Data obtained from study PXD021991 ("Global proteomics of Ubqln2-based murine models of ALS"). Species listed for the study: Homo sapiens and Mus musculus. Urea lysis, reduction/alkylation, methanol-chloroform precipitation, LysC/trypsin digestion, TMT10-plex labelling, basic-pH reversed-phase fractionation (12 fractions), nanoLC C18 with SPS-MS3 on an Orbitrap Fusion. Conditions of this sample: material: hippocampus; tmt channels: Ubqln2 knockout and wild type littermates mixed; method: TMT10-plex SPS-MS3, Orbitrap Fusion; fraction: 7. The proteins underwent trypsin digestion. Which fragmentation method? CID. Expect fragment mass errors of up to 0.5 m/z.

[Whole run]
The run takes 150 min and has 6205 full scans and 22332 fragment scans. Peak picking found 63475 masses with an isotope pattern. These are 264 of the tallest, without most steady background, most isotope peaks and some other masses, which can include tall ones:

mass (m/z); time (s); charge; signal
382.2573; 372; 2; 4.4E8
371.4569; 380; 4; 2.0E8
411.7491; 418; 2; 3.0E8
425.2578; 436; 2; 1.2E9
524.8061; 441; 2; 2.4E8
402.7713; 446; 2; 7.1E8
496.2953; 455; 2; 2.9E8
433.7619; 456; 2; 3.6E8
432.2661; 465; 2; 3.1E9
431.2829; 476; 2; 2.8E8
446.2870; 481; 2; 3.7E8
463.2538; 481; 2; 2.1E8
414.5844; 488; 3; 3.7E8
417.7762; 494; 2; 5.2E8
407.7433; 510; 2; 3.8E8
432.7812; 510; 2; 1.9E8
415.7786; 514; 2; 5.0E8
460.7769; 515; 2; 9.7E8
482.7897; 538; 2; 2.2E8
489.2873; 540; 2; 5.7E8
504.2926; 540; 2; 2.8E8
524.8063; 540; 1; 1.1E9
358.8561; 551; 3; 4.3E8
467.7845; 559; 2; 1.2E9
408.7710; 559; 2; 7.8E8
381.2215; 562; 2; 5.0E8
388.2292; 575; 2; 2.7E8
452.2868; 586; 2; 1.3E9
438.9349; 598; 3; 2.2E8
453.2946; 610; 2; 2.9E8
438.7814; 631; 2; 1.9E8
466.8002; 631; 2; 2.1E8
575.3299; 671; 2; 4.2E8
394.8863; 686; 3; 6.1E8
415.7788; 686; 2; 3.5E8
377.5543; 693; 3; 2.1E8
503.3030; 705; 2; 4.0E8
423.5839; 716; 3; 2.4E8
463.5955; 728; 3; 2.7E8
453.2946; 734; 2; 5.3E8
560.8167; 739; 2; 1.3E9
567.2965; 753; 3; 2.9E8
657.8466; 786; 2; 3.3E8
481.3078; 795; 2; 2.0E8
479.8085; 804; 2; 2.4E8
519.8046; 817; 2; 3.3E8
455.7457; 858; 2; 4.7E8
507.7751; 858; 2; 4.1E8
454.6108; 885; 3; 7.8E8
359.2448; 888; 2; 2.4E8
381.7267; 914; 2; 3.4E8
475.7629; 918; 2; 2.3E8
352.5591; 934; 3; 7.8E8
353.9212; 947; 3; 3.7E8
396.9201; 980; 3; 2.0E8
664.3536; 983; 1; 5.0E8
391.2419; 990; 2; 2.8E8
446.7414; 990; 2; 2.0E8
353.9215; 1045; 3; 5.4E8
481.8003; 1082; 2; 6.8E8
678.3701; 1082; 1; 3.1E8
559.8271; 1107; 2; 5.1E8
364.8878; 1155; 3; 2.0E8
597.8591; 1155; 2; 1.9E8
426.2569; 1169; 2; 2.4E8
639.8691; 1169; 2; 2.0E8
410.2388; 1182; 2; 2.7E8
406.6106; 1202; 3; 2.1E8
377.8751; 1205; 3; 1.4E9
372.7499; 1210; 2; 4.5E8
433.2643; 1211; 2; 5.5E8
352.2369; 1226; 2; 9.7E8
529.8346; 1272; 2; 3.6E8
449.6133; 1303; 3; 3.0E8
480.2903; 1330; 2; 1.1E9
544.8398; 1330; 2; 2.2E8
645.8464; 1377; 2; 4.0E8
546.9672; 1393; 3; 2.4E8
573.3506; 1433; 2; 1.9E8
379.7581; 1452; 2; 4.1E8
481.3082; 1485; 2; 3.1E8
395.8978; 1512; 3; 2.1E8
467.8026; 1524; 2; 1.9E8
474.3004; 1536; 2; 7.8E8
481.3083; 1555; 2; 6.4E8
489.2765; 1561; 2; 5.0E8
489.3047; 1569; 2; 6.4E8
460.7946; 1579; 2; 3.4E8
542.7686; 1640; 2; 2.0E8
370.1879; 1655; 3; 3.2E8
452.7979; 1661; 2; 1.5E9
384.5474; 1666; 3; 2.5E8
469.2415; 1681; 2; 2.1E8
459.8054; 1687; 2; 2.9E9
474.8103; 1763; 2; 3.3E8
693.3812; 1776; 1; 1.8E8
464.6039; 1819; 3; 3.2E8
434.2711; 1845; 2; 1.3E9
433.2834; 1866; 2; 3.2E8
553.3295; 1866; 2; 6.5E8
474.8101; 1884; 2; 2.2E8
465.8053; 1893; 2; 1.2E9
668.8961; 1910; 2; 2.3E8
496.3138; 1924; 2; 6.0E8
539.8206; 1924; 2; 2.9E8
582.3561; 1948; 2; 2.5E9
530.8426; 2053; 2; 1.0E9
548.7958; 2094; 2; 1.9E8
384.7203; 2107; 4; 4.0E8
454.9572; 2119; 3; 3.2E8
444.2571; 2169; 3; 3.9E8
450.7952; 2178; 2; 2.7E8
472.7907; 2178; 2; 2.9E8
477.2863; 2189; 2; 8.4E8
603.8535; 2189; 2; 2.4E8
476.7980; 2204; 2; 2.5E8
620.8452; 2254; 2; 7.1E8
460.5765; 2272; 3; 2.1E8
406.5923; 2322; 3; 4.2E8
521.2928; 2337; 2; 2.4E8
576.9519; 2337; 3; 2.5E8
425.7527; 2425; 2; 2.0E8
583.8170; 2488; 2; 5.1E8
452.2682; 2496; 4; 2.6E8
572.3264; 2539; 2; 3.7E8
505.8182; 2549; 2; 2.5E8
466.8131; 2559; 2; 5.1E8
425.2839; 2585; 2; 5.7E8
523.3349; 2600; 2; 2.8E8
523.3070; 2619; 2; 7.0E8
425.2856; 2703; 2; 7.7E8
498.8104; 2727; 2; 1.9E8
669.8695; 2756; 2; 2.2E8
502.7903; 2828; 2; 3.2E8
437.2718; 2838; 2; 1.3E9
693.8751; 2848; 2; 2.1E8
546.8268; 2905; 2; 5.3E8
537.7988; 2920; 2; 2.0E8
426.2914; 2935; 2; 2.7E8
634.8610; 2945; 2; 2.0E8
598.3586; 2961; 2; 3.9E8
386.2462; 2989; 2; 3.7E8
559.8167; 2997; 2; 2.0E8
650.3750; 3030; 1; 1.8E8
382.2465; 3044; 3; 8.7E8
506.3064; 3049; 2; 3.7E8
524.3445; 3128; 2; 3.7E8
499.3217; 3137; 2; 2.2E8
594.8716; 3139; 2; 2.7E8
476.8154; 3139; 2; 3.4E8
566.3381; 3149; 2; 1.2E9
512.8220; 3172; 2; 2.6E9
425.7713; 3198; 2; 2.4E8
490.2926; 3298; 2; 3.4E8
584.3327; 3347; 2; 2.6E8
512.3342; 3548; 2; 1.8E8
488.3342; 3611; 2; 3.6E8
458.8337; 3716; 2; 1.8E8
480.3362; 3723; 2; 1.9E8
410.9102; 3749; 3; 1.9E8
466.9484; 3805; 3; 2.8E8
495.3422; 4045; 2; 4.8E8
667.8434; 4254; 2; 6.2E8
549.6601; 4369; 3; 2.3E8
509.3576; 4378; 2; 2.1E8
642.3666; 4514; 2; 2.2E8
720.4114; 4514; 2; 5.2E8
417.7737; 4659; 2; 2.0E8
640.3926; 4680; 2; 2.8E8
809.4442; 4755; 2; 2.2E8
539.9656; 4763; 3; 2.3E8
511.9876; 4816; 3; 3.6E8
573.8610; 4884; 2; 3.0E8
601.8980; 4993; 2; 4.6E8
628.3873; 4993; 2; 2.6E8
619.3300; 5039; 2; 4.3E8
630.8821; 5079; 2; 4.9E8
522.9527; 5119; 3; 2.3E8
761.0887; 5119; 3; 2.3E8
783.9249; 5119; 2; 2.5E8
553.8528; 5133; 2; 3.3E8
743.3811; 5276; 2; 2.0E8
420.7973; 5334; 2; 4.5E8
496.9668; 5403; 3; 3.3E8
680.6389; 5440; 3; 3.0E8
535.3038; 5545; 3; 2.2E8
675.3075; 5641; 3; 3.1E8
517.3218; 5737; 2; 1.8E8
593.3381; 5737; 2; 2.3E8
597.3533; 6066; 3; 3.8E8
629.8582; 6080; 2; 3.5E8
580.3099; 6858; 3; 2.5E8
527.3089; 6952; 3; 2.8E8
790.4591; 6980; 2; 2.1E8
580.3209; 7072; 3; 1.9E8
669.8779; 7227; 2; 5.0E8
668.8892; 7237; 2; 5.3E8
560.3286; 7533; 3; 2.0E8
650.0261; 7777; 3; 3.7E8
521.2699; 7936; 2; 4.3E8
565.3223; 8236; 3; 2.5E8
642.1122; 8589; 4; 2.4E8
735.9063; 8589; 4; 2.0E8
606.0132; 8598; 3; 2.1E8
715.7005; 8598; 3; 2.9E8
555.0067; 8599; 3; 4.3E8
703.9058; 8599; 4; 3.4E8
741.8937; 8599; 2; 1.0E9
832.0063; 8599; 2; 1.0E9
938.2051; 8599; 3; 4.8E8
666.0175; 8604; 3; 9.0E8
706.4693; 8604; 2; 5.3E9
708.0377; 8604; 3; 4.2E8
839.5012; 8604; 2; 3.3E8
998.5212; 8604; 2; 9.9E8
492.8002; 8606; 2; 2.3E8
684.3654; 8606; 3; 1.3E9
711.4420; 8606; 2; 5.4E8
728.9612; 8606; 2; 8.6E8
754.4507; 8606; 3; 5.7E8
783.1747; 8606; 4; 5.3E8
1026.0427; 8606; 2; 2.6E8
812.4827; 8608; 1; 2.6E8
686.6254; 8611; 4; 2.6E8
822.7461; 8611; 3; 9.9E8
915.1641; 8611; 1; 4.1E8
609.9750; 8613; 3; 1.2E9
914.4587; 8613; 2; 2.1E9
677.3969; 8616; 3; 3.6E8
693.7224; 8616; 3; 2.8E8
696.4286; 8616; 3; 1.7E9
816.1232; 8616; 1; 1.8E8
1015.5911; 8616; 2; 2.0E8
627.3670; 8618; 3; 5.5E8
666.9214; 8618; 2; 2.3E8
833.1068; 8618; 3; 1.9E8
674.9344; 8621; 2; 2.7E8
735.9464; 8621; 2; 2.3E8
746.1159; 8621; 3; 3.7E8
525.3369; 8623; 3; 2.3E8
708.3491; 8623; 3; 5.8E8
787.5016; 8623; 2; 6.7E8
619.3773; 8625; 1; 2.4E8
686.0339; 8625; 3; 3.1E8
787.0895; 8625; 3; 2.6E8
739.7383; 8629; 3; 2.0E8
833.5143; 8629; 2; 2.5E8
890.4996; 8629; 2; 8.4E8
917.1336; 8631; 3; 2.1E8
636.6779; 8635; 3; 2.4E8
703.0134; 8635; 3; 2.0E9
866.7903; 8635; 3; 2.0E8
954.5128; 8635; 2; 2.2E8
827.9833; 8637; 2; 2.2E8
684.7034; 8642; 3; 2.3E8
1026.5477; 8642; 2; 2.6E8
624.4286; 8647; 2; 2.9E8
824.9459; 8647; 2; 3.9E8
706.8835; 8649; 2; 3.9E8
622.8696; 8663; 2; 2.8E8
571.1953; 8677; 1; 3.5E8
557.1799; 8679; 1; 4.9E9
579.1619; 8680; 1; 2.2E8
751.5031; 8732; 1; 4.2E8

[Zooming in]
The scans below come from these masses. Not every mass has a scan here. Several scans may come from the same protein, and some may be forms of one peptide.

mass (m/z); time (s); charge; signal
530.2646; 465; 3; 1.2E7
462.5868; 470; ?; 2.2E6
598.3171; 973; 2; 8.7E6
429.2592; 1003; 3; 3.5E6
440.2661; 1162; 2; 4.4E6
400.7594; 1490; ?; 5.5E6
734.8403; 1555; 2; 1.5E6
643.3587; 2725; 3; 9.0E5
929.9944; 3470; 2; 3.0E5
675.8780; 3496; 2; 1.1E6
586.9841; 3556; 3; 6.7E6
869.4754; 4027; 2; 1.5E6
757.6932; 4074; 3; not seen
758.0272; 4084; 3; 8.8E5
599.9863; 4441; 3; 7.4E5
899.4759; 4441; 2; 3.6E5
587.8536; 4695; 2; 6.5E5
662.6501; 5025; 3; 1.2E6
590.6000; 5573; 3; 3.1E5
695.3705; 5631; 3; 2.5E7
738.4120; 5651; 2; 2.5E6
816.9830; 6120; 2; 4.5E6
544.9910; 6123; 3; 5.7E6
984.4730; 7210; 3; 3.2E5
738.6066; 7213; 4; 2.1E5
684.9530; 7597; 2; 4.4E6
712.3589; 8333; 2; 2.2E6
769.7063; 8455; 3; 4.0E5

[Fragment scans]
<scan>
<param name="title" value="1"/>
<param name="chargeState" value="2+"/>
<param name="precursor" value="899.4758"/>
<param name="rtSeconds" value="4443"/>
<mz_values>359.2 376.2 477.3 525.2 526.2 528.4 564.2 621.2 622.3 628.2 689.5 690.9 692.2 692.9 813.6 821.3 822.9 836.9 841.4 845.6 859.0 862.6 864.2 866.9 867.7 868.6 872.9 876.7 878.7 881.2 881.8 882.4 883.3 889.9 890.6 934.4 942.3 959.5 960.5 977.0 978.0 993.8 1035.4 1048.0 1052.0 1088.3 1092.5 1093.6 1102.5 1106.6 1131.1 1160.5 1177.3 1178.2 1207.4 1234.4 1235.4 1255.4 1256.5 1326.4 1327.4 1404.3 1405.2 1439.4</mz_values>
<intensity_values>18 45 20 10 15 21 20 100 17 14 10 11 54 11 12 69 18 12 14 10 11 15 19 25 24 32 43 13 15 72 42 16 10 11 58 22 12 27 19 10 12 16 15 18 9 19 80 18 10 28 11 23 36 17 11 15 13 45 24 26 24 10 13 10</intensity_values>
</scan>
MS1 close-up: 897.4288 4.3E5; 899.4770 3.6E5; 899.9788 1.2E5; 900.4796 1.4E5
Best hit: QTEIAYGTLEAGSTK[+229.1629] (confidence 0.99)
From: Glutamate receptor 1 (Gria1, P23818)
Fragment annotation: 359.2: b3 or y1-17 | 376.2: y1 | 477.3: y2 | 525.2: b5-18 | 564.2: y3 | 621.2: y4 | 622.3: y4+i | 628.2: y10(2+) | 692.2: y5 | 821.3: y6 | 864.2: b8 | 890.6: precursor-18(2+) | 934.4: y7 | 1035.4: y8 | 1088.3: b10-18 | 1092.5: y9 | 1093.6: y9+i | 1160.5: b11-17 | 1177.3: b11 | 1178.2: b11+i | 1234.4: b12 | 1235.4: b12+i | 1255.4: y10 | 1256.5: y10+i | 1326.4: y11 | 1327.4: y11+i | 1404.3: b14-18 | 1439.4: y12

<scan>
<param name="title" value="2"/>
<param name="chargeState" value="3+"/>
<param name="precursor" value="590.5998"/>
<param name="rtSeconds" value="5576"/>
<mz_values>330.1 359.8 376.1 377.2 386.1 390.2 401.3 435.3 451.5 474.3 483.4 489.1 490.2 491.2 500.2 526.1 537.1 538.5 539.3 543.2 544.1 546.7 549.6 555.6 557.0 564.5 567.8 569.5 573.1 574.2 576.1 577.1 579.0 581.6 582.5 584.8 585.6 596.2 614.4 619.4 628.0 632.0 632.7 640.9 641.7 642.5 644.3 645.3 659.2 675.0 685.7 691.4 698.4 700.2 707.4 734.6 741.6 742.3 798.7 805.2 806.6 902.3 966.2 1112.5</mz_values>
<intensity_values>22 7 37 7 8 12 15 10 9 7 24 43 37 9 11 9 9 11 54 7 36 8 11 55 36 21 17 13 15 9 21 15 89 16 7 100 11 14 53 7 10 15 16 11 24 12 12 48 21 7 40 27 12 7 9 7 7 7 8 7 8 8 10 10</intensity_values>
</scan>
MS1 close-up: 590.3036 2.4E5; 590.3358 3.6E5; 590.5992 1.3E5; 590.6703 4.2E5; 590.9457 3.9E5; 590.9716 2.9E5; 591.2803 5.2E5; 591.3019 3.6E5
Best hit: no peptide assigned

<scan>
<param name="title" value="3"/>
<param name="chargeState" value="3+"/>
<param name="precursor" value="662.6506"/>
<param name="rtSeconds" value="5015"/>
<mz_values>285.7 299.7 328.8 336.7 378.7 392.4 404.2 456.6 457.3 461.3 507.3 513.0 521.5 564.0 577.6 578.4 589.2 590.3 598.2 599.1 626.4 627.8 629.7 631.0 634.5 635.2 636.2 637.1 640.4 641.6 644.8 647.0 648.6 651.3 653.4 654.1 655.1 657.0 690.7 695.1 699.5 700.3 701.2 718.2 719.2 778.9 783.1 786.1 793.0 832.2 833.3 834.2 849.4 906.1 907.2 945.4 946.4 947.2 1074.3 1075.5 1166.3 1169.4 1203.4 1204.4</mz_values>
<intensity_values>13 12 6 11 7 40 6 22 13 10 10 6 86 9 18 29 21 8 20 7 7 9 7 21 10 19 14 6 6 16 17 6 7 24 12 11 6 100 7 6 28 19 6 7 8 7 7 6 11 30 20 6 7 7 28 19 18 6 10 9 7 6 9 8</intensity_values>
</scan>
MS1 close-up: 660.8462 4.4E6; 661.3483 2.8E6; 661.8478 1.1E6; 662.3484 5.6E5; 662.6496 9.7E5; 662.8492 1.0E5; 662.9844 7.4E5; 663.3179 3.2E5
Best hit: [+229.1629]-C[+57.0215]AHGQEELNEWLDR (confidence 0.99)
From: Zinc finger CCCH type containing 7B (Zc3h7b, F8VPP8)
Fragment annotation: 299.7: b3(2+) | 392.4: b5(2+) | 456.6: b6(2+) | 461.3: b2 | 521.5: b7(2+) | 577.6: b8(2+) | 589.2: y4 | 590.3: y4+i | 598.2: b3 | 599.1: b3+i | 635.2: b9(2+) | 699.5: b10(2+) | 718.2: y5 | 832.2: y6 | 833.3: y6+i | 945.4: y7 | 1074.3: y8 | 1203.4: y9 | 1204.4: y9+i

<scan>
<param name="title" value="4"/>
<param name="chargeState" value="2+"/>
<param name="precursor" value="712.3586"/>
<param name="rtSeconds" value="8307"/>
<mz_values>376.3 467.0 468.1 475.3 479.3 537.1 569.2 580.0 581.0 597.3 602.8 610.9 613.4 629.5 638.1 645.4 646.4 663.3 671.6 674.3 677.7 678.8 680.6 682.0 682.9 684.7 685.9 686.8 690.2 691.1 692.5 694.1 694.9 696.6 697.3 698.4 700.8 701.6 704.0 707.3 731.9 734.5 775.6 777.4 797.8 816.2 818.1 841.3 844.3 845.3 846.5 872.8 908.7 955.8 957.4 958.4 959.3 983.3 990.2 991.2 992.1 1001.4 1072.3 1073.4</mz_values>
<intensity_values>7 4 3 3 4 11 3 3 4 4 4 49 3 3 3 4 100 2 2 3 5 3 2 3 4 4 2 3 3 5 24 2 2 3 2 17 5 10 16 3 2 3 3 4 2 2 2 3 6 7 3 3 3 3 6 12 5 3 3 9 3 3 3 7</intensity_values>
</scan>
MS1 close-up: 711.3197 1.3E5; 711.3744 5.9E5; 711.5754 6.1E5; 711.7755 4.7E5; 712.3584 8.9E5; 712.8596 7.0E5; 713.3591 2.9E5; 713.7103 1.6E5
Best hit: [+229.1629]-AMGNLQIDFAD (confidence 0.60)
From: Guanine nucleotide-binding protein G(i) subunit alpha-2 (Gnai2, P08752), if the peptide is right
Fragment annotation: 467.0: y4 | 690.2: y6-18 | 698.4: b5-18 | 844.3: b6 | 957.4: b7

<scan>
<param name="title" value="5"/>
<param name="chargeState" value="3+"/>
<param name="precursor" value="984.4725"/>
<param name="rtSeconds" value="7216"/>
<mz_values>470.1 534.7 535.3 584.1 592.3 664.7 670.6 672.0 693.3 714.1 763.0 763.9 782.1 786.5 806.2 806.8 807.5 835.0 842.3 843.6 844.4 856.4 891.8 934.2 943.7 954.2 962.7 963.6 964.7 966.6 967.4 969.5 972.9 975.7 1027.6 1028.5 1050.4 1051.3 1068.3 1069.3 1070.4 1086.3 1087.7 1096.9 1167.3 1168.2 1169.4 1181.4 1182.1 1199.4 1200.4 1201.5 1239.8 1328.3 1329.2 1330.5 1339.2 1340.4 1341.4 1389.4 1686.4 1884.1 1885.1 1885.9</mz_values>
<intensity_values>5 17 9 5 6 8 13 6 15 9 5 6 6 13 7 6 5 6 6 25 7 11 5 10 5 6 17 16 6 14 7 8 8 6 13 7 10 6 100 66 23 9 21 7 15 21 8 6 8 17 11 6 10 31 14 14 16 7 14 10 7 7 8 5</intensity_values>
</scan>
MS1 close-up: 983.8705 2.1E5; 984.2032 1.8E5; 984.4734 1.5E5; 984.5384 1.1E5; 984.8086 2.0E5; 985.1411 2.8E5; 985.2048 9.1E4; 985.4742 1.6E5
Best hit: [+229.1629]-AQTYYETLEQNDVVPEENWHTR (confidence 0.90)
From: DENN domain-containing protein 5A (Dennd5a, Q6PAL8)
Fragment annotation: 534.7: y8(2+) | 584.1: y9(2+) | 693.3: b4 | 842.3: y6 | 843.6: b12(2+) | 856.4: b5 | 954.2: y7-17 | 1050.4: y8-18 | 1068.3: y8 | 1069.3: y8+i | 1086.3: b7 | 1167.3: y9 | 1181.4: b8-18 | 1199.4: b8 | 1200.4: b8+i | 1328.3: b9 | 1329.2: b9+i | 1389.4: b21(2+)

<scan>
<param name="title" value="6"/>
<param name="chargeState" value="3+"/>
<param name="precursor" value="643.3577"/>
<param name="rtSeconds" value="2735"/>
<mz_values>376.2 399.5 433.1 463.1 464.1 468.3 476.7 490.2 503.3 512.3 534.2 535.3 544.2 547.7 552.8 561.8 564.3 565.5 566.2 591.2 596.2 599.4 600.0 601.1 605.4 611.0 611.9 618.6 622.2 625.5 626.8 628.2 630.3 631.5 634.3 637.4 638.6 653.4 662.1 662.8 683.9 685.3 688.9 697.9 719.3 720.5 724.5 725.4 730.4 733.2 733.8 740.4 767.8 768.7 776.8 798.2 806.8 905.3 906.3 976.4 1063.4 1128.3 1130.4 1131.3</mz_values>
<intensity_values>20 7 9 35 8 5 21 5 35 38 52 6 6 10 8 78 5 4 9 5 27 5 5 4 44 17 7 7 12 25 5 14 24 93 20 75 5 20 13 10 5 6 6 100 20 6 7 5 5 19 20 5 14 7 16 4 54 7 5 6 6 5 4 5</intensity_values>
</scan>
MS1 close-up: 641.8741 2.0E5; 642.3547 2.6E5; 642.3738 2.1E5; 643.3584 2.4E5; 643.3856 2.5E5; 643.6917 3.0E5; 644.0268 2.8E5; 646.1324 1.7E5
Best hit: [+229.1629]-SNSLPHSAVSNAASK[+229.1629] (confidence 0.99)
From: WD repeat-containing protein 20 (Wdr20, Q9D5R2)
Fragment annotation: 376.2: y1 | 433.1: b6(2+) or y11(3+) | 463.1: y2 | 464.1: y2+i | 476.7: b7(2+) | 490.2: a3 | 503.3: b8-18(2+) | 512.3: b8(2+) | 534.2: y3 | 535.3: y3+i | 552.8: b9-18(2+) | 561.8: b9(2+) | 596.2: b10-18(2+) | 605.4: y4 or b10(2+) | 631.5: b4 | 637.4: precursor-18(3+) | 653.4: b11-18(2+) | 662.1: b11(2+) | 697.9: b12(2+) | 719.3: y5 | 720.5: y5+i | 733.8: b13(2+) | 767.8: b14-18(2+) | 776.8: b14(2+) | 806.8: y14(2+) | 976.4: y8 | 1063.4: y9

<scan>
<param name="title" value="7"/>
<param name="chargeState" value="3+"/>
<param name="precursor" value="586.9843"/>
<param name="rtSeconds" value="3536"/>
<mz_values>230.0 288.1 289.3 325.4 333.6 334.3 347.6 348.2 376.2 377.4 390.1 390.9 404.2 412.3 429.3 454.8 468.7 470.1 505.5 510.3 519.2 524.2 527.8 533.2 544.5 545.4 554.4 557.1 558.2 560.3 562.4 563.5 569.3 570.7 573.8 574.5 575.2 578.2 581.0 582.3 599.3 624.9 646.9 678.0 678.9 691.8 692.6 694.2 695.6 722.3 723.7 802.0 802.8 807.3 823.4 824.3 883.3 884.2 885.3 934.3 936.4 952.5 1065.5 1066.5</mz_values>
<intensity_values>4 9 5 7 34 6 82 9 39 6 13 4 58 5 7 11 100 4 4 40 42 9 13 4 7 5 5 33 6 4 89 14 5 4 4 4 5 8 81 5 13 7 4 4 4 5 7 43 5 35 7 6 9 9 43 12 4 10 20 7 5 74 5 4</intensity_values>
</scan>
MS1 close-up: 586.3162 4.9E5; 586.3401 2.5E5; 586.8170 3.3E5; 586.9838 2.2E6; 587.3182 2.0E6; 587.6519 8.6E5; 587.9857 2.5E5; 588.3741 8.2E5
Best hit: [+229.1629]-AQQHIETC[+57.0215]WK[+229.1629] (confidence 0.99)
From: Formin-binding protein 1 (Fnbp1, Q80TY0)
Fragment annotation: 347.6: b4(2+) | 376.2: y1 | 377.4: y1+i | 404.2: b5(2+) | 429.3: b2 | 468.7: b6(2+) | 510.3: b7-18(2+) | 519.2: b7(2+) | 524.2: y6-18(2+) | 533.2: y6(2+) | 557.1: b3 | 558.2: b3+i | 562.4: y2 | 563.5: y2+i | 581.0: precursor-18(3+) | 599.3: b8(2+) | 694.2: b4 | 722.3: y3 | 807.3: b5 | 823.4: y4 | 824.3: y4+i | 936.4: b6 | 952.5: y5 | 1065.5: y6

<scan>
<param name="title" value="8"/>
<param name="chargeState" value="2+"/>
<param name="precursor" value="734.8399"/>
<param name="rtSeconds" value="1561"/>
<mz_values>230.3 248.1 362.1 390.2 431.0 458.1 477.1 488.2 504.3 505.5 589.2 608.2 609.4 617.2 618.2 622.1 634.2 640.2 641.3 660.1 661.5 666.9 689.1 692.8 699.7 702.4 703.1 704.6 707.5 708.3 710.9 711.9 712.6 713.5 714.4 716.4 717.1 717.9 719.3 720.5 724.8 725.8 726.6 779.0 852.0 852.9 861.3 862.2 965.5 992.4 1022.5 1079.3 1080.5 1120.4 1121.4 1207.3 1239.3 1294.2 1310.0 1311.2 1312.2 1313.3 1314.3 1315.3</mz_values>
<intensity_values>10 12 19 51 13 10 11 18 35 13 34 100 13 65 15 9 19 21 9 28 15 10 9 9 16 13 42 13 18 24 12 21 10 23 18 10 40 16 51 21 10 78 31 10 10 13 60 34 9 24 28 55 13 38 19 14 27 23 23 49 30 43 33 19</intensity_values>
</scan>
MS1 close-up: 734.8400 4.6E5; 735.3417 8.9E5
Best hit: [+229.1629]-C[+57.0215]GGIDEMQSSR (confidence 0.99)
From: Zinc finger protein 148 (Znf148, Q61624)
Fragment annotation: 362.1: a1 | 390.2: b1 | 477.1: y4 | 504.3: b3 | 505.5: b3+i | 589.2: a4 | 608.2: y5 | 609.4: y5+i | 617.2: b4 | 618.2: b4+i | 725.8: precursor-18(2+) | 861.3: b6 | 862.2: b6+i | 965.5: y8 | 992.4: b7 | 1022.5: y9 | 1079.3: y10 | 1080.5: y10+i | 1120.4: b8 | 1121.4: b8+i

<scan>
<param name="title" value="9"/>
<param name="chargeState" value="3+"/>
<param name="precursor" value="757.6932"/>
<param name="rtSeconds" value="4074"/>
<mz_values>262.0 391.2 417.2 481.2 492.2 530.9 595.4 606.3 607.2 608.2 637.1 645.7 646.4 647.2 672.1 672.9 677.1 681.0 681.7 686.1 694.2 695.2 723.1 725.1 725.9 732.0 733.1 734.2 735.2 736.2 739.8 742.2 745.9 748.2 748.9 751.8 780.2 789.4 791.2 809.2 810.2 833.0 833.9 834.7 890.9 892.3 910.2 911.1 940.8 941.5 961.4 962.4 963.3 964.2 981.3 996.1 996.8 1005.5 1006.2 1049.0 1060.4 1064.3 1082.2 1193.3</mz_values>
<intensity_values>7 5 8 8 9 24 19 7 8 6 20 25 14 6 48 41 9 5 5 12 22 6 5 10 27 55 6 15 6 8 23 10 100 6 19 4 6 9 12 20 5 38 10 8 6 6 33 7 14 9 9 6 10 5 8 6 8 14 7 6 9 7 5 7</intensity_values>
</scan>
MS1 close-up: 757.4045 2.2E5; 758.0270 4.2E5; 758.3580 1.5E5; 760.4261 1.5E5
Best hit: [+229.1629]-C[+57.0215]SSIGVQVETATDSDTESR (confidence 0.99)
From: a variant or close relative of Disks large-associated protein 2 (Dlgap2, Q8BJ42)
Fragment annotation: 262.0: y2 | 391.2: y3 | 492.2: y4 | 530.9: b8(2+) | 595.4: b9(2+) | 606.3: y11(2+) | 607.2: y5 | 645.7: b10(2+) | 672.1: b11-18(2+) | 677.1: b4 or y6-17 | 694.2: y6 | 695.2: y6+i | 732.0: b12(2+) | 734.2: b5 | 735.2: b5+i | 789.4: b13(2+) | 791.2: y7-18 | 809.2: y7 | 810.2: y7+i | 833.0: b14(2+) | 892.3: y8-18 | 910.2: y8 | 911.1: y8+i | 940.8: b16(2+) | 941.5: y18(2+) | 961.4: b7 | 962.4: b7+i | 981.3: y9 | 1005.5: b17(2+) | 1049.0: b18(2+) | 1060.4: b8 | 1064.3: y10-18 | 1082.2: y10 | 1193.3: y11-18

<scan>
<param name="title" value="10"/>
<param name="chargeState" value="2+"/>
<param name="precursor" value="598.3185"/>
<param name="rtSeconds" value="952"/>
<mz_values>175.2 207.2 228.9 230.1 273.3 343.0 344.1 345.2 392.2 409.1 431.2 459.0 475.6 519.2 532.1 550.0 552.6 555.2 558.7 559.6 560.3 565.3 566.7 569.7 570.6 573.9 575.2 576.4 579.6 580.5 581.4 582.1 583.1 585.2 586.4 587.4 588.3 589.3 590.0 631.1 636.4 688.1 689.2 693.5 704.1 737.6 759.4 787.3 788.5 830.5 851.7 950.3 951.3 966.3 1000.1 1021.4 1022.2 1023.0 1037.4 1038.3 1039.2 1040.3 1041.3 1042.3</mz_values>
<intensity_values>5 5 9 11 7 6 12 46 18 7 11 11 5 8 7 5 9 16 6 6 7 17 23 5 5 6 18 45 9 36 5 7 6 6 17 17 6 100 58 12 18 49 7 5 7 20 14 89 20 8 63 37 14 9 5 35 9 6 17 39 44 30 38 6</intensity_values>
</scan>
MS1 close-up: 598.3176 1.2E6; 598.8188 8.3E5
Best hit: [+229.1629]-DNTAGVYAR (confidence 0.99)
From: Cadherin-11 (Cdh11, P55288)
Fragment annotation: 175.2: y1 | 345.2: b1 | 392.2: y3-17 | 409.1: y3 | 431.2: a2 | 459.0: b2 | 560.3: b3 | 565.3: y5 | 589.3: precursor-18(2+) | 631.1: b4 | 636.4: y6 | 688.1: b5 | 689.2: b5+i | 737.6: y7 | 759.4: a6 | 787.3: b6 | 851.7: y8 | 950.3: b7 | 951.3: b7+i | 1021.4: b8 | 1022.2: b8+i

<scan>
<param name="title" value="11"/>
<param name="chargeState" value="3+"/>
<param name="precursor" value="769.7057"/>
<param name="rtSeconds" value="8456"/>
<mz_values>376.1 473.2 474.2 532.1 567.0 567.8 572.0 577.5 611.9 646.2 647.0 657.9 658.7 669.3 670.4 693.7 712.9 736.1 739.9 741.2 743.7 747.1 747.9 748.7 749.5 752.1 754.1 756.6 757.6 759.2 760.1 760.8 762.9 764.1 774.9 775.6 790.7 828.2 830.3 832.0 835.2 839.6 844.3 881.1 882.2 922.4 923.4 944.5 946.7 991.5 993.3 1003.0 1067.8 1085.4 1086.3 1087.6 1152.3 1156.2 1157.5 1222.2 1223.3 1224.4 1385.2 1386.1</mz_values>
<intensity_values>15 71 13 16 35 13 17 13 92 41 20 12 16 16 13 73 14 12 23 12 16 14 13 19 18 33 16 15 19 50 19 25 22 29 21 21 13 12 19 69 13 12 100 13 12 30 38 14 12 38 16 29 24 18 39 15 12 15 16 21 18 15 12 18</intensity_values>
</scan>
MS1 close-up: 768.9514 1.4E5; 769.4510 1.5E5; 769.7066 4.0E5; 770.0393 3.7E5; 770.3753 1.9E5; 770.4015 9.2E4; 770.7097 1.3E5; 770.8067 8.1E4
Best hit: [+229.1629]-EYQLN[+0.9840]DSAAYYLNDLER (confidence 0.50) / [+229.1629]-EYQ[+0.9840]LNDSAAYYLNDLER (confidence 0.35)
From: Guanine nucleotide-binding protein G(i) subunit alpha-2 (Gnai2, P08752)
Fragment annotation (first sequence): 532.1: y4 | 567.0: b8-18(2+) | 611.9: b9(2+) | 646.2: y5 | 647.0: y5+i | 657.9: y11(2+) | 693.7: b10(2+) | 759.2: y6 | 760.1: y6+i | 774.9: b11(2+) | 922.4: y7 | 993.3: b6 | 1085.4: y8

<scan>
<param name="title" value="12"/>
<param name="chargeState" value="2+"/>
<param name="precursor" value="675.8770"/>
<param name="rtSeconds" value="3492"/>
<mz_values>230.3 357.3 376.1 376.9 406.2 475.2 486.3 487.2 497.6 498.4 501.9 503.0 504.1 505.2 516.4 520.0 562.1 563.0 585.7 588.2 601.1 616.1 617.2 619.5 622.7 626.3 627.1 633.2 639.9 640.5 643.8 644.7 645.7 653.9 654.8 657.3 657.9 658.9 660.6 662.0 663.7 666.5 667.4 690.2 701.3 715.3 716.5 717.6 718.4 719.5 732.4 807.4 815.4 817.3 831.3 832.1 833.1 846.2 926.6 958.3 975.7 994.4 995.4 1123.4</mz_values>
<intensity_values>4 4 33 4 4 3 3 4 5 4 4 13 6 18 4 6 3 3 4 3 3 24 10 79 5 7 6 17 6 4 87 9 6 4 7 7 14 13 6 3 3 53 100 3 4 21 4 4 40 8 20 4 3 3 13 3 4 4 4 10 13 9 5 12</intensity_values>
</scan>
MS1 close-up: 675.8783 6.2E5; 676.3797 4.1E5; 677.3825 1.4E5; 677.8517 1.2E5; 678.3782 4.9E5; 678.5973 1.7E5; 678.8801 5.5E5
Best hit: [+229.1629]-M[+15.9949]QNLNEK[+229.1629] (confidence 0.85) / [+229.1629]-DC[+57.0215]NVVASK[+229.1629] (confidence 0.05)
From: Inhibitor of nuclear factor kappa-B kinase-interacting protein (Ikbip, Q9DBZ1)
Fragment annotation (first sequence): 376.1: y1 | 376.9: y1+i | 505.2: b2 or y2 | 619.5: y3 or b3 | 666.5: precursor-18(2+) | 715.3: b4-17 or y4-17 | 732.4: y4 or b4 | 958.3: b6-17 | 975.7: b6

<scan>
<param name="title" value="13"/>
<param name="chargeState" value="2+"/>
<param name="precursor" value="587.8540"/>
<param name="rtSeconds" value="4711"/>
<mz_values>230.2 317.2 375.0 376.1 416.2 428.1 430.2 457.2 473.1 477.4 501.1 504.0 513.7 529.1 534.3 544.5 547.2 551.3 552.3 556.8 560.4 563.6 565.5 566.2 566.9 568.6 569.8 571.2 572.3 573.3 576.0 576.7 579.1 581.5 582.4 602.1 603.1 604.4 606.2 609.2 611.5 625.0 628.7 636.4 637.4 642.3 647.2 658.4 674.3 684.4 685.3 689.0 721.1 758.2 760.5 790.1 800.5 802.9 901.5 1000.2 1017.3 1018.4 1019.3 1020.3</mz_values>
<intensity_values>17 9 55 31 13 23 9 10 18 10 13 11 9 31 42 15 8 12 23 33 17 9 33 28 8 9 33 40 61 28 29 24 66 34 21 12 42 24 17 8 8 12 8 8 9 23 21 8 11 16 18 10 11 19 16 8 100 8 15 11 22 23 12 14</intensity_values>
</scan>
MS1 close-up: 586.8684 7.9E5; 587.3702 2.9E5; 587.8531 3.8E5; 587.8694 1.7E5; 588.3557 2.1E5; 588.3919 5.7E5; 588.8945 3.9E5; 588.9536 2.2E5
Best hit: [+229.1629]-GLTALDTVR (confidence 0.95)
From: Ankyrin repeat and SAM domain-containing protein 1A (Anks1a, P59672)
Fragment annotation: 375.0: y3 | 473.1: a3 or y4-17 | 501.1: b3 | 572.3: b4 | 573.3: b4+i | 579.1: precursor-18(2+) | 603.1: y5 | 674.3: y6 | 685.3: b5 | 800.5: b6 | 901.5: b7 | 1000.2: b8

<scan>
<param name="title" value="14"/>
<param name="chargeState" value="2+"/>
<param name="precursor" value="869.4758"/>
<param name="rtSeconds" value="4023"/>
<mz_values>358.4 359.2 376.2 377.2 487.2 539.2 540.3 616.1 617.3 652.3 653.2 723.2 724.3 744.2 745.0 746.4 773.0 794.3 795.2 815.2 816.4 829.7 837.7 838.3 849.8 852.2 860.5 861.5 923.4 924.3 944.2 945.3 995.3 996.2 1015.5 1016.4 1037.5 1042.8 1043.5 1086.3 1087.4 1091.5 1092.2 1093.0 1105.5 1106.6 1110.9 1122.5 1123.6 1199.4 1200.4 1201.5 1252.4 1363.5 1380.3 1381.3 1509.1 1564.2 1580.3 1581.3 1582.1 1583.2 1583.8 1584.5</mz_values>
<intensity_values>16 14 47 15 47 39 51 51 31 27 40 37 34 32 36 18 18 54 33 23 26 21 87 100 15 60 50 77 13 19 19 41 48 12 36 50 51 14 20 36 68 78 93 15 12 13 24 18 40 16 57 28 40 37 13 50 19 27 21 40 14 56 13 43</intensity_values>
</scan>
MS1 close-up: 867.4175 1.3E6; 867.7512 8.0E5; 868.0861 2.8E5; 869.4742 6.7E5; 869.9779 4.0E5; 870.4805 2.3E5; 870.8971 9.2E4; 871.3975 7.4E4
Best hit: [+229.1629]-QEEQAEAALYK[+229.1629] (confidence 0.99)
From: Mast/stem cell growth factor receptor Kit (Kit, P05532)
Fragment annotation: 376.2: y1 | 377.2: y1+i | 487.2: b2 | 539.2: y2 | 616.1: b3 | 652.3: y3 | 723.2: y4 | 744.2: b4 | 794.3: y5 | 795.2: y5+i | 815.2: b5 | 860.5: precursor-18(2+) | 923.4: y6 | 944.2: b6 | 1015.5: b7 | 1086.3: b8 | 1105.5: y8-17 | 1122.5: y8 | 1199.4: b9

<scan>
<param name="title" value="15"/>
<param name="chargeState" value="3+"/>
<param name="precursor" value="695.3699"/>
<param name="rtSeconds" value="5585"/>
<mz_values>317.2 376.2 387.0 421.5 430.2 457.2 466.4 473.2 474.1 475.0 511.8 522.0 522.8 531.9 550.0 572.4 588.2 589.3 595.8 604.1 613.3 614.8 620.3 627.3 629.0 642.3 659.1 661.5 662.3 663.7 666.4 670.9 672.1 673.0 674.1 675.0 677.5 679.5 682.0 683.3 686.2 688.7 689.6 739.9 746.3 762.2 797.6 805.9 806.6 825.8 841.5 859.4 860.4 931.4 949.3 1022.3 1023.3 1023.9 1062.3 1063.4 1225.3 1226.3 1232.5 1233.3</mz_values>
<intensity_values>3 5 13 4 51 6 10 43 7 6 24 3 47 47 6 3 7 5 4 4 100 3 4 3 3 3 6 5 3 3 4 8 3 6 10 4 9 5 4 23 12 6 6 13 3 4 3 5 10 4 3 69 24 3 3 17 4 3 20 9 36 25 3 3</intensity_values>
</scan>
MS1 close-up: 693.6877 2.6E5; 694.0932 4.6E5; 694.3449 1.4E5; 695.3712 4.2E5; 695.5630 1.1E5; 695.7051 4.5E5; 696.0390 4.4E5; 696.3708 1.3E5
Best hit: [+229.1629]-SPPSYSTLYPSSDPK[+229.1629] (confidence 0.99)
From: Synaptopodin (Synpo, Q8CC35)
Fragment annotation: 317.2: b1 | 376.2: y1 | 430.2: y6(2+) | 473.2: y2 | 474.1: y2+i | 511.8: y7(2+) | 522.8: b8-18(2+) | 531.9: b8(2+) | 588.2: y3 | 613.3: b9(2+) | 739.9: b12-18(2+) | 806.6: b13(2+) | 859.4: y6 | 860.4: y6+i | 931.4: b7-18 | 949.3: b7 | 1022.3: y7 | 1023.3: y7+i | 1062.3: b8 | 1063.4: b8+i

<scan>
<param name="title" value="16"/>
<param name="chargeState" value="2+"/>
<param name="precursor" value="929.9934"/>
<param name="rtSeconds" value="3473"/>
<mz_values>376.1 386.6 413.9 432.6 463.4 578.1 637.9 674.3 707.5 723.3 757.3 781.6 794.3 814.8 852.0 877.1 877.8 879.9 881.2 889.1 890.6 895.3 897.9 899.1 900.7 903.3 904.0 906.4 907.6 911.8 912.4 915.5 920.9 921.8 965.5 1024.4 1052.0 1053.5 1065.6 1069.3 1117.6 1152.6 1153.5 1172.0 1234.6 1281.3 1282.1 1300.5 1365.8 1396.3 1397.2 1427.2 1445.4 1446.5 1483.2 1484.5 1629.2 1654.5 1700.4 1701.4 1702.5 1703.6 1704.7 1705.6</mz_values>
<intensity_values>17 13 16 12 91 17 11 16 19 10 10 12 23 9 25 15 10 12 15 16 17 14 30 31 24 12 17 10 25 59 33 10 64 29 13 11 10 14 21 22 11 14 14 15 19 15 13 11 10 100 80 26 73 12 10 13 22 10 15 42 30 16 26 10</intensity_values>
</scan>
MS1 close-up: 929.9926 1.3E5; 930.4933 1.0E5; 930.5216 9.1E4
Best hit: [+229.1629]-PSPGPETSAVEDSK[+229.1629] (confidence 0.99)
From: Pleckstrin homology domain-containing family O member 2 (Plekho2, Q8K124)
Fragment annotation: 376.1: y1 | 413.9: b2 | 463.4: y2 | 578.1: y3 | 707.5: y4 | 723.3: y12(2+) | 794.3: b6 | 895.3: b7 | 920.9: precursor-18(2+) | 1053.5: b9 | 1065.6: y8 | 1152.6: b10 | 1281.3: b11 | 1396.3: b12 | 1397.2: b12+i | 1445.4: y12 | 1446.5: y12+i

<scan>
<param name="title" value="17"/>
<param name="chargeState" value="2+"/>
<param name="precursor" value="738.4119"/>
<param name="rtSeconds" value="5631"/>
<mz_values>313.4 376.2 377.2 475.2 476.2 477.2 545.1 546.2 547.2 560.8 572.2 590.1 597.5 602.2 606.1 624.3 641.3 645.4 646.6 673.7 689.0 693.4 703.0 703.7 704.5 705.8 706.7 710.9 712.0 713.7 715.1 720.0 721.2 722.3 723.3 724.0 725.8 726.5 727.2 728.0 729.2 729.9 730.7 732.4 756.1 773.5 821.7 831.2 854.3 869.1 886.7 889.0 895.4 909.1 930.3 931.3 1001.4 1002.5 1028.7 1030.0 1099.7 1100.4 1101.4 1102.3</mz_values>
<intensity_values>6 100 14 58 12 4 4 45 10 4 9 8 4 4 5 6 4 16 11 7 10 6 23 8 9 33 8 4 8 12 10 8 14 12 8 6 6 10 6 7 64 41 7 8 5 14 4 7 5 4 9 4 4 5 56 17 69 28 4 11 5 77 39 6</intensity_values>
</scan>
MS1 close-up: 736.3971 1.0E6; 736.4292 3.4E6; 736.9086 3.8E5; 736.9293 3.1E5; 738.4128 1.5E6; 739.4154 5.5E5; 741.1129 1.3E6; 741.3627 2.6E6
Best hit: [+42.0106]-STETELQVAVK[+229.1629] (confidence 0.99)
From: Disabled homolog 1 (Dab1, P97318)
Fragment annotation: 376.2: y1 | 377.2: y1+i | 475.2: y2 | 476.2: y2+i | 546.2: y3 | 547.2: y3+i | 572.2: b5-18 | 590.1: b5 | 645.4: y4 | 729.2: precursor-18(2+) | 773.5: y5 | 831.2: b7 | 930.3: b8 | 931.3: b8+i | 1001.4: b9 | 1002.5: b9+i | 1100.4: b10 | 1101.4: b10+i

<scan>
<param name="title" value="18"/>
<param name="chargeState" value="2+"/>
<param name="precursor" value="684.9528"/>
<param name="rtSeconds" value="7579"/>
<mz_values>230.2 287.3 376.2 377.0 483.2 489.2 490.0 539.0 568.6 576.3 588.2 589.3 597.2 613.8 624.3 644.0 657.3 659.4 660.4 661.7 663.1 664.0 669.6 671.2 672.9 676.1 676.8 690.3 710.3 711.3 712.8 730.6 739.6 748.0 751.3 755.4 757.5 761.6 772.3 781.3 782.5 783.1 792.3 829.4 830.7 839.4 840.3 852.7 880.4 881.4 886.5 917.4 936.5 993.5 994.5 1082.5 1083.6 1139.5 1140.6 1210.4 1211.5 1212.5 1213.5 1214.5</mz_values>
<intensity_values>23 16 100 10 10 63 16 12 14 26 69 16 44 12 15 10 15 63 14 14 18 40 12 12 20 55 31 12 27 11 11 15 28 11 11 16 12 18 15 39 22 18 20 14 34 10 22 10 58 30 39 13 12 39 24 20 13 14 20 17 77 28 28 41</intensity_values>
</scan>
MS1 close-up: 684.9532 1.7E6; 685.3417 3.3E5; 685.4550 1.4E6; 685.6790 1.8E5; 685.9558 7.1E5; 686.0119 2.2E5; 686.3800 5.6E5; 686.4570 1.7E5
Best hit: [+229.1629]-GPVNLAVLK[+229.1629] (confidence 0.99)
From: Glutamate receptor 1 (Gria1, P23818)
Fragment annotation: 376.2: y1 | 377.0: y1+i | 483.2: b3 | 489.2: y2 | 490.0: y2+i | 588.2: y3 | 589.3: y3+i | 597.2: b4 | 659.4: y4 | 660.4: y4+i | 676.1: precursor-18(2+) | 676.8: precursor-17(2+) | 710.3: b5 | 711.3: b5+i | 755.4: y5-17 | 772.3: y5 | 781.3: b6 | 782.5: b6+i | 880.4: b7 | 881.4: b7+i | 886.5: y6 | 993.5: b8 | 994.5: b8+i | 1082.5: y8 | 1083.6: y8+i

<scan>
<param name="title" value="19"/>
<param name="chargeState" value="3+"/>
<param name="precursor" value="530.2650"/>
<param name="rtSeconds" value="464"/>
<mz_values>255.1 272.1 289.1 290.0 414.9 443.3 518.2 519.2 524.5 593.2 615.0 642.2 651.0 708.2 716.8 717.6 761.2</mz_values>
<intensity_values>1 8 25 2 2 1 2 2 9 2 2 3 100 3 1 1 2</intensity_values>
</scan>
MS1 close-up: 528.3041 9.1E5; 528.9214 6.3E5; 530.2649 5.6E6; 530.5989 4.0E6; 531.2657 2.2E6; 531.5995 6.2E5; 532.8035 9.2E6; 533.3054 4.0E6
Best hit: [+229.1629]-RGEQQGWNDNR (confidence 0.99)
From: Intracellular hyaluronan-binding protein 4 (Habp4, Q9JKS5)
Fragment annotation: 272.1: y2-17 | 289.1: y2 | 524.5: precursor-18(3+) | 651.0: b9(2+) | 708.2: b10(2+) | 761.2: y6

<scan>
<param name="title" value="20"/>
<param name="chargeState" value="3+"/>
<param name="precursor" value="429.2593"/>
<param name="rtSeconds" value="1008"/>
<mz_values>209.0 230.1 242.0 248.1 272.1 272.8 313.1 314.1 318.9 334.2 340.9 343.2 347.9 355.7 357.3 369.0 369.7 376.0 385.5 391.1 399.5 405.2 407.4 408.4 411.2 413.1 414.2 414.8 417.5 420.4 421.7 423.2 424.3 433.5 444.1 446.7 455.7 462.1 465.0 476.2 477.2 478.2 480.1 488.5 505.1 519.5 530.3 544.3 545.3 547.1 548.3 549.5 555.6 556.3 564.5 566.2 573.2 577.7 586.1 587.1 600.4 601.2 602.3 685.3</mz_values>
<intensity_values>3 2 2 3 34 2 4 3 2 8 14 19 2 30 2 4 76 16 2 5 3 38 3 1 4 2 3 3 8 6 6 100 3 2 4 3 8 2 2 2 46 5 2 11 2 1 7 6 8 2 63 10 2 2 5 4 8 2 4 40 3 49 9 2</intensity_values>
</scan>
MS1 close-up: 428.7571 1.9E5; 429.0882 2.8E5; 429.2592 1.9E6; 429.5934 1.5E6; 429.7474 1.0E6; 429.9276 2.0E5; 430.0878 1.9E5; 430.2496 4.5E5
Best hit: [+229.1629]-SGNIHATK[+229.1629] (confidence 0.95)
From: Cadherin-11 (Cdh11, P55288)
Fragment annotation: 343.2: y4(2+) | 369.7: b5(2+) | 405.2: b6(2+) | 423.2: precursor-18(3+) | 455.7: b7(2+) | 477.2: y2 | 478.2: y2+i | 530.3: y3-18 | 548.3: y3 | 549.5: y3+i | 601.2: b4 | 602.3: b4+i | 685.3: y4

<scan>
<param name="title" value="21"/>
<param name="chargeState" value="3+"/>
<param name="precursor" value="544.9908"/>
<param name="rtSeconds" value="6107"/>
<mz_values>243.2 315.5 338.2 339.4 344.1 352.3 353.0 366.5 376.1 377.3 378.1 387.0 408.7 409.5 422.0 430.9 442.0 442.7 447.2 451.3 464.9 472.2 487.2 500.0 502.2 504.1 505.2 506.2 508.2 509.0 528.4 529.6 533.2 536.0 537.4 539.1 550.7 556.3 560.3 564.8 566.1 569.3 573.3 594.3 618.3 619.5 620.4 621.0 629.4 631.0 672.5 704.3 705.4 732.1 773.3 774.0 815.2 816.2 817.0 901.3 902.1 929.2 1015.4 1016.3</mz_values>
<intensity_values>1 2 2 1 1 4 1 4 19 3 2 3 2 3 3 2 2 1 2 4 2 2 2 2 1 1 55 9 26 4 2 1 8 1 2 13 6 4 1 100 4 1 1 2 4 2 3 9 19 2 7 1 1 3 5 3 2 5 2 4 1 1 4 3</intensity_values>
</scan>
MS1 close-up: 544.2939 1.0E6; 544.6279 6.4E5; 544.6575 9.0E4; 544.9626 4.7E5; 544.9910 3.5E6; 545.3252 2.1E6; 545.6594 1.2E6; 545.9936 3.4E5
Best hit: [+229.1629]-LTEVTQNIEK[+229.1629] (confidence 0.99)
From: Formin-binding protein 1 (Fnbp1, Q80TY0)
Fragment annotation: 376.1: y1 | 377.3: y1+i | 430.9: y5(2+) | 451.3: b6(2+) | 505.2: y2 | 506.2: y2+i | 508.2: b7(2+) | 539.1: precursor-18(3+) | 564.8: b8(2+) | 618.3: y3 | 619.5: y3+i | 629.4: b9(2+) | 672.5: b4 | 773.3: b5 | 901.3: b6 | 902.1: b6+i | 1015.4: b7 | 1016.3: b7+i

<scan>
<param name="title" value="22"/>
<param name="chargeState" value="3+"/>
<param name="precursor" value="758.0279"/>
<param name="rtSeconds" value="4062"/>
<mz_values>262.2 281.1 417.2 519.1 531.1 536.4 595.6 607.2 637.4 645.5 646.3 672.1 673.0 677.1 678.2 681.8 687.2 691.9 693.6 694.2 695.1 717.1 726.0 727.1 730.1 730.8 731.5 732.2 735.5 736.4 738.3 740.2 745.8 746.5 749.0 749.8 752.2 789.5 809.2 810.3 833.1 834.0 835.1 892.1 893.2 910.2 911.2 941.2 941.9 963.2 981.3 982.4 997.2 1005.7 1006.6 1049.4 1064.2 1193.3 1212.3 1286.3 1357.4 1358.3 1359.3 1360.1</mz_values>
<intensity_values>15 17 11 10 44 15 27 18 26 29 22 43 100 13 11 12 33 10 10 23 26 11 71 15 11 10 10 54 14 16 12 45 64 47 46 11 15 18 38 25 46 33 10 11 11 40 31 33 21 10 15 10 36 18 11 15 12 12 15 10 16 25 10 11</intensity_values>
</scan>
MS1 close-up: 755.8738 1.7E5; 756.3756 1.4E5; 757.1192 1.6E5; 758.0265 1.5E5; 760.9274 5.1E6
Best hit: [+229.1629]-C[+57.0215]SSIGVQVETATDSDTESR as its M+1 isotope (confidence 0.95)
From: a variant or close relative of Disks large-associated protein 2 (Dlgap2, Q8BJ42)
Fragment annotation: 262.2: y2 | 595.6: b9(2+) | 607.2: y5 | 694.2: y6 | 732.2: b12(2+) | 789.5: b13(2+) | 809.2: y7 | 810.3: y7+i | 833.1: b14(2+) | 893.2: y8-17 | 910.2: y8 | 941.9: y18(2+) | 981.3: y9 | 982.4: y9+i | 1005.7: b17(2+) | 1049.4: b18(2+)

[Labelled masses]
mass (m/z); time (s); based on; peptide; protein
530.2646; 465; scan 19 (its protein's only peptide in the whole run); [+229.1629]-RGEQQGWNDNR; Habp4 (rests on one peptide)
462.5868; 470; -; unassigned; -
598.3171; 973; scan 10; [+229.1629]-DNTAGVYAR; Cdh11
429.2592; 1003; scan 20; [+229.1629]-SGNIHATK[+229.1629]; Cdh11
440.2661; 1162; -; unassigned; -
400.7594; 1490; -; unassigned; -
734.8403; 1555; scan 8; [+229.1629]-C[+57.0215]GGIDEMQSSR; Znf148
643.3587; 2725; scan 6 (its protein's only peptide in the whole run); [+229.1629]-SNSLPHSAVSNAASK[+229.1629]; Wdr20 (rests on one peptide)
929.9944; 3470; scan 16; [+229.1629]-PSPGPETSAVEDSK[+229.1629]; Plekho2
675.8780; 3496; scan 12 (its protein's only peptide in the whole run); [+229.1629]-M[+15.9949]QNLNEK[+229.1629]; Ikbip (rests on one peptide)
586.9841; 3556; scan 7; [+229.1629]-AQQHIETC[+57.0215]WK[+229.1629]; Fnbp1
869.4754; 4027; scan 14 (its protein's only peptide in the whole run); [+229.1629]-QEEQAEAALYK[+229.1629]; Kit (rests on one peptide)
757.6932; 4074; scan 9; [+229.1629]-C[+57.0215]SSIGVQVETATDSDTESR; a variant or close relative of Dlgap2
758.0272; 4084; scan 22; [+229.1629]-C[+57.0215]SSIGVQVETATDSDTESR as its M+1 isotope; a variant or close relative of Dlgap2
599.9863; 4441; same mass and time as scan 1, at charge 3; QTEIAYGTLEAGSTK[+229.1629]; Gria1
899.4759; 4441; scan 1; QTEIAYGTLEAGSTK[+229.1629]; Gria1
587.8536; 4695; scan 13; [+229.1629]-GLTALDTVR; Anks1a
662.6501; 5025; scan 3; [+229.1629]-C[+57.0215]AHGQEELNEWLDR; Zc3h7b
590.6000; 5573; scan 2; unassigned; -
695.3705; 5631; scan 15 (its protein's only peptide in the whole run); [+229.1629]-SPPSYSTLYPSSDPK[+229.1629]; Synpo (rests on one peptide)
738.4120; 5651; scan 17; [+42.0106]-STETELQVAVK[+229.1629]; Dab1
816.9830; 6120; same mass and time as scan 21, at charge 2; [+229.1629]-LTEVTQNIEK[+229.1629]; Fnbp1
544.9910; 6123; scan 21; [+229.1629]-LTEVTQNIEK[+229.1629]; Fnbp1
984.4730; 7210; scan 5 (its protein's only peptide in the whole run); [+229.1629]-AQTYYETLEQNDVVPEENWHTR; Dennd5a (rests on one peptide)
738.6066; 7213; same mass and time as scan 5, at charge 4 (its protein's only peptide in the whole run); [+229.1629]-AQTYYETLEQNDVVPEENWHTR; Dennd5a (rests on one peptide)
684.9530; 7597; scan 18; [+229.1629]-GPVNLAVLK[+229.1629]; Gria1
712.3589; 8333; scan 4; [+229.1629]-AMGNLQIDFAD (uncertain); Gnai2, if the peptide is right
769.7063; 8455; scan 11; [+229.1629]-EYQLN[+0.9840]DSAAYYLNDLER (site uncertain); Gnai2

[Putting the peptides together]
- Scans 1 and 18: 2 peptides of Glutamate receptor 1 (Gria1, P23818). These scans cover residues 656-670 and 758-766 of its 907 residues.
- Scans 7 and 21: 2 peptides of Formin-binding protein 1 (Fnbp1, Q80TY0). These scans cover residues 123-132 and 457-466 of its 616 residues.
- Scans 10 and 20: 2 peptides of Cadherin-11 (Cdh11, P55288). These scans cover residues 107-114 and 548-556 of its 796 residues.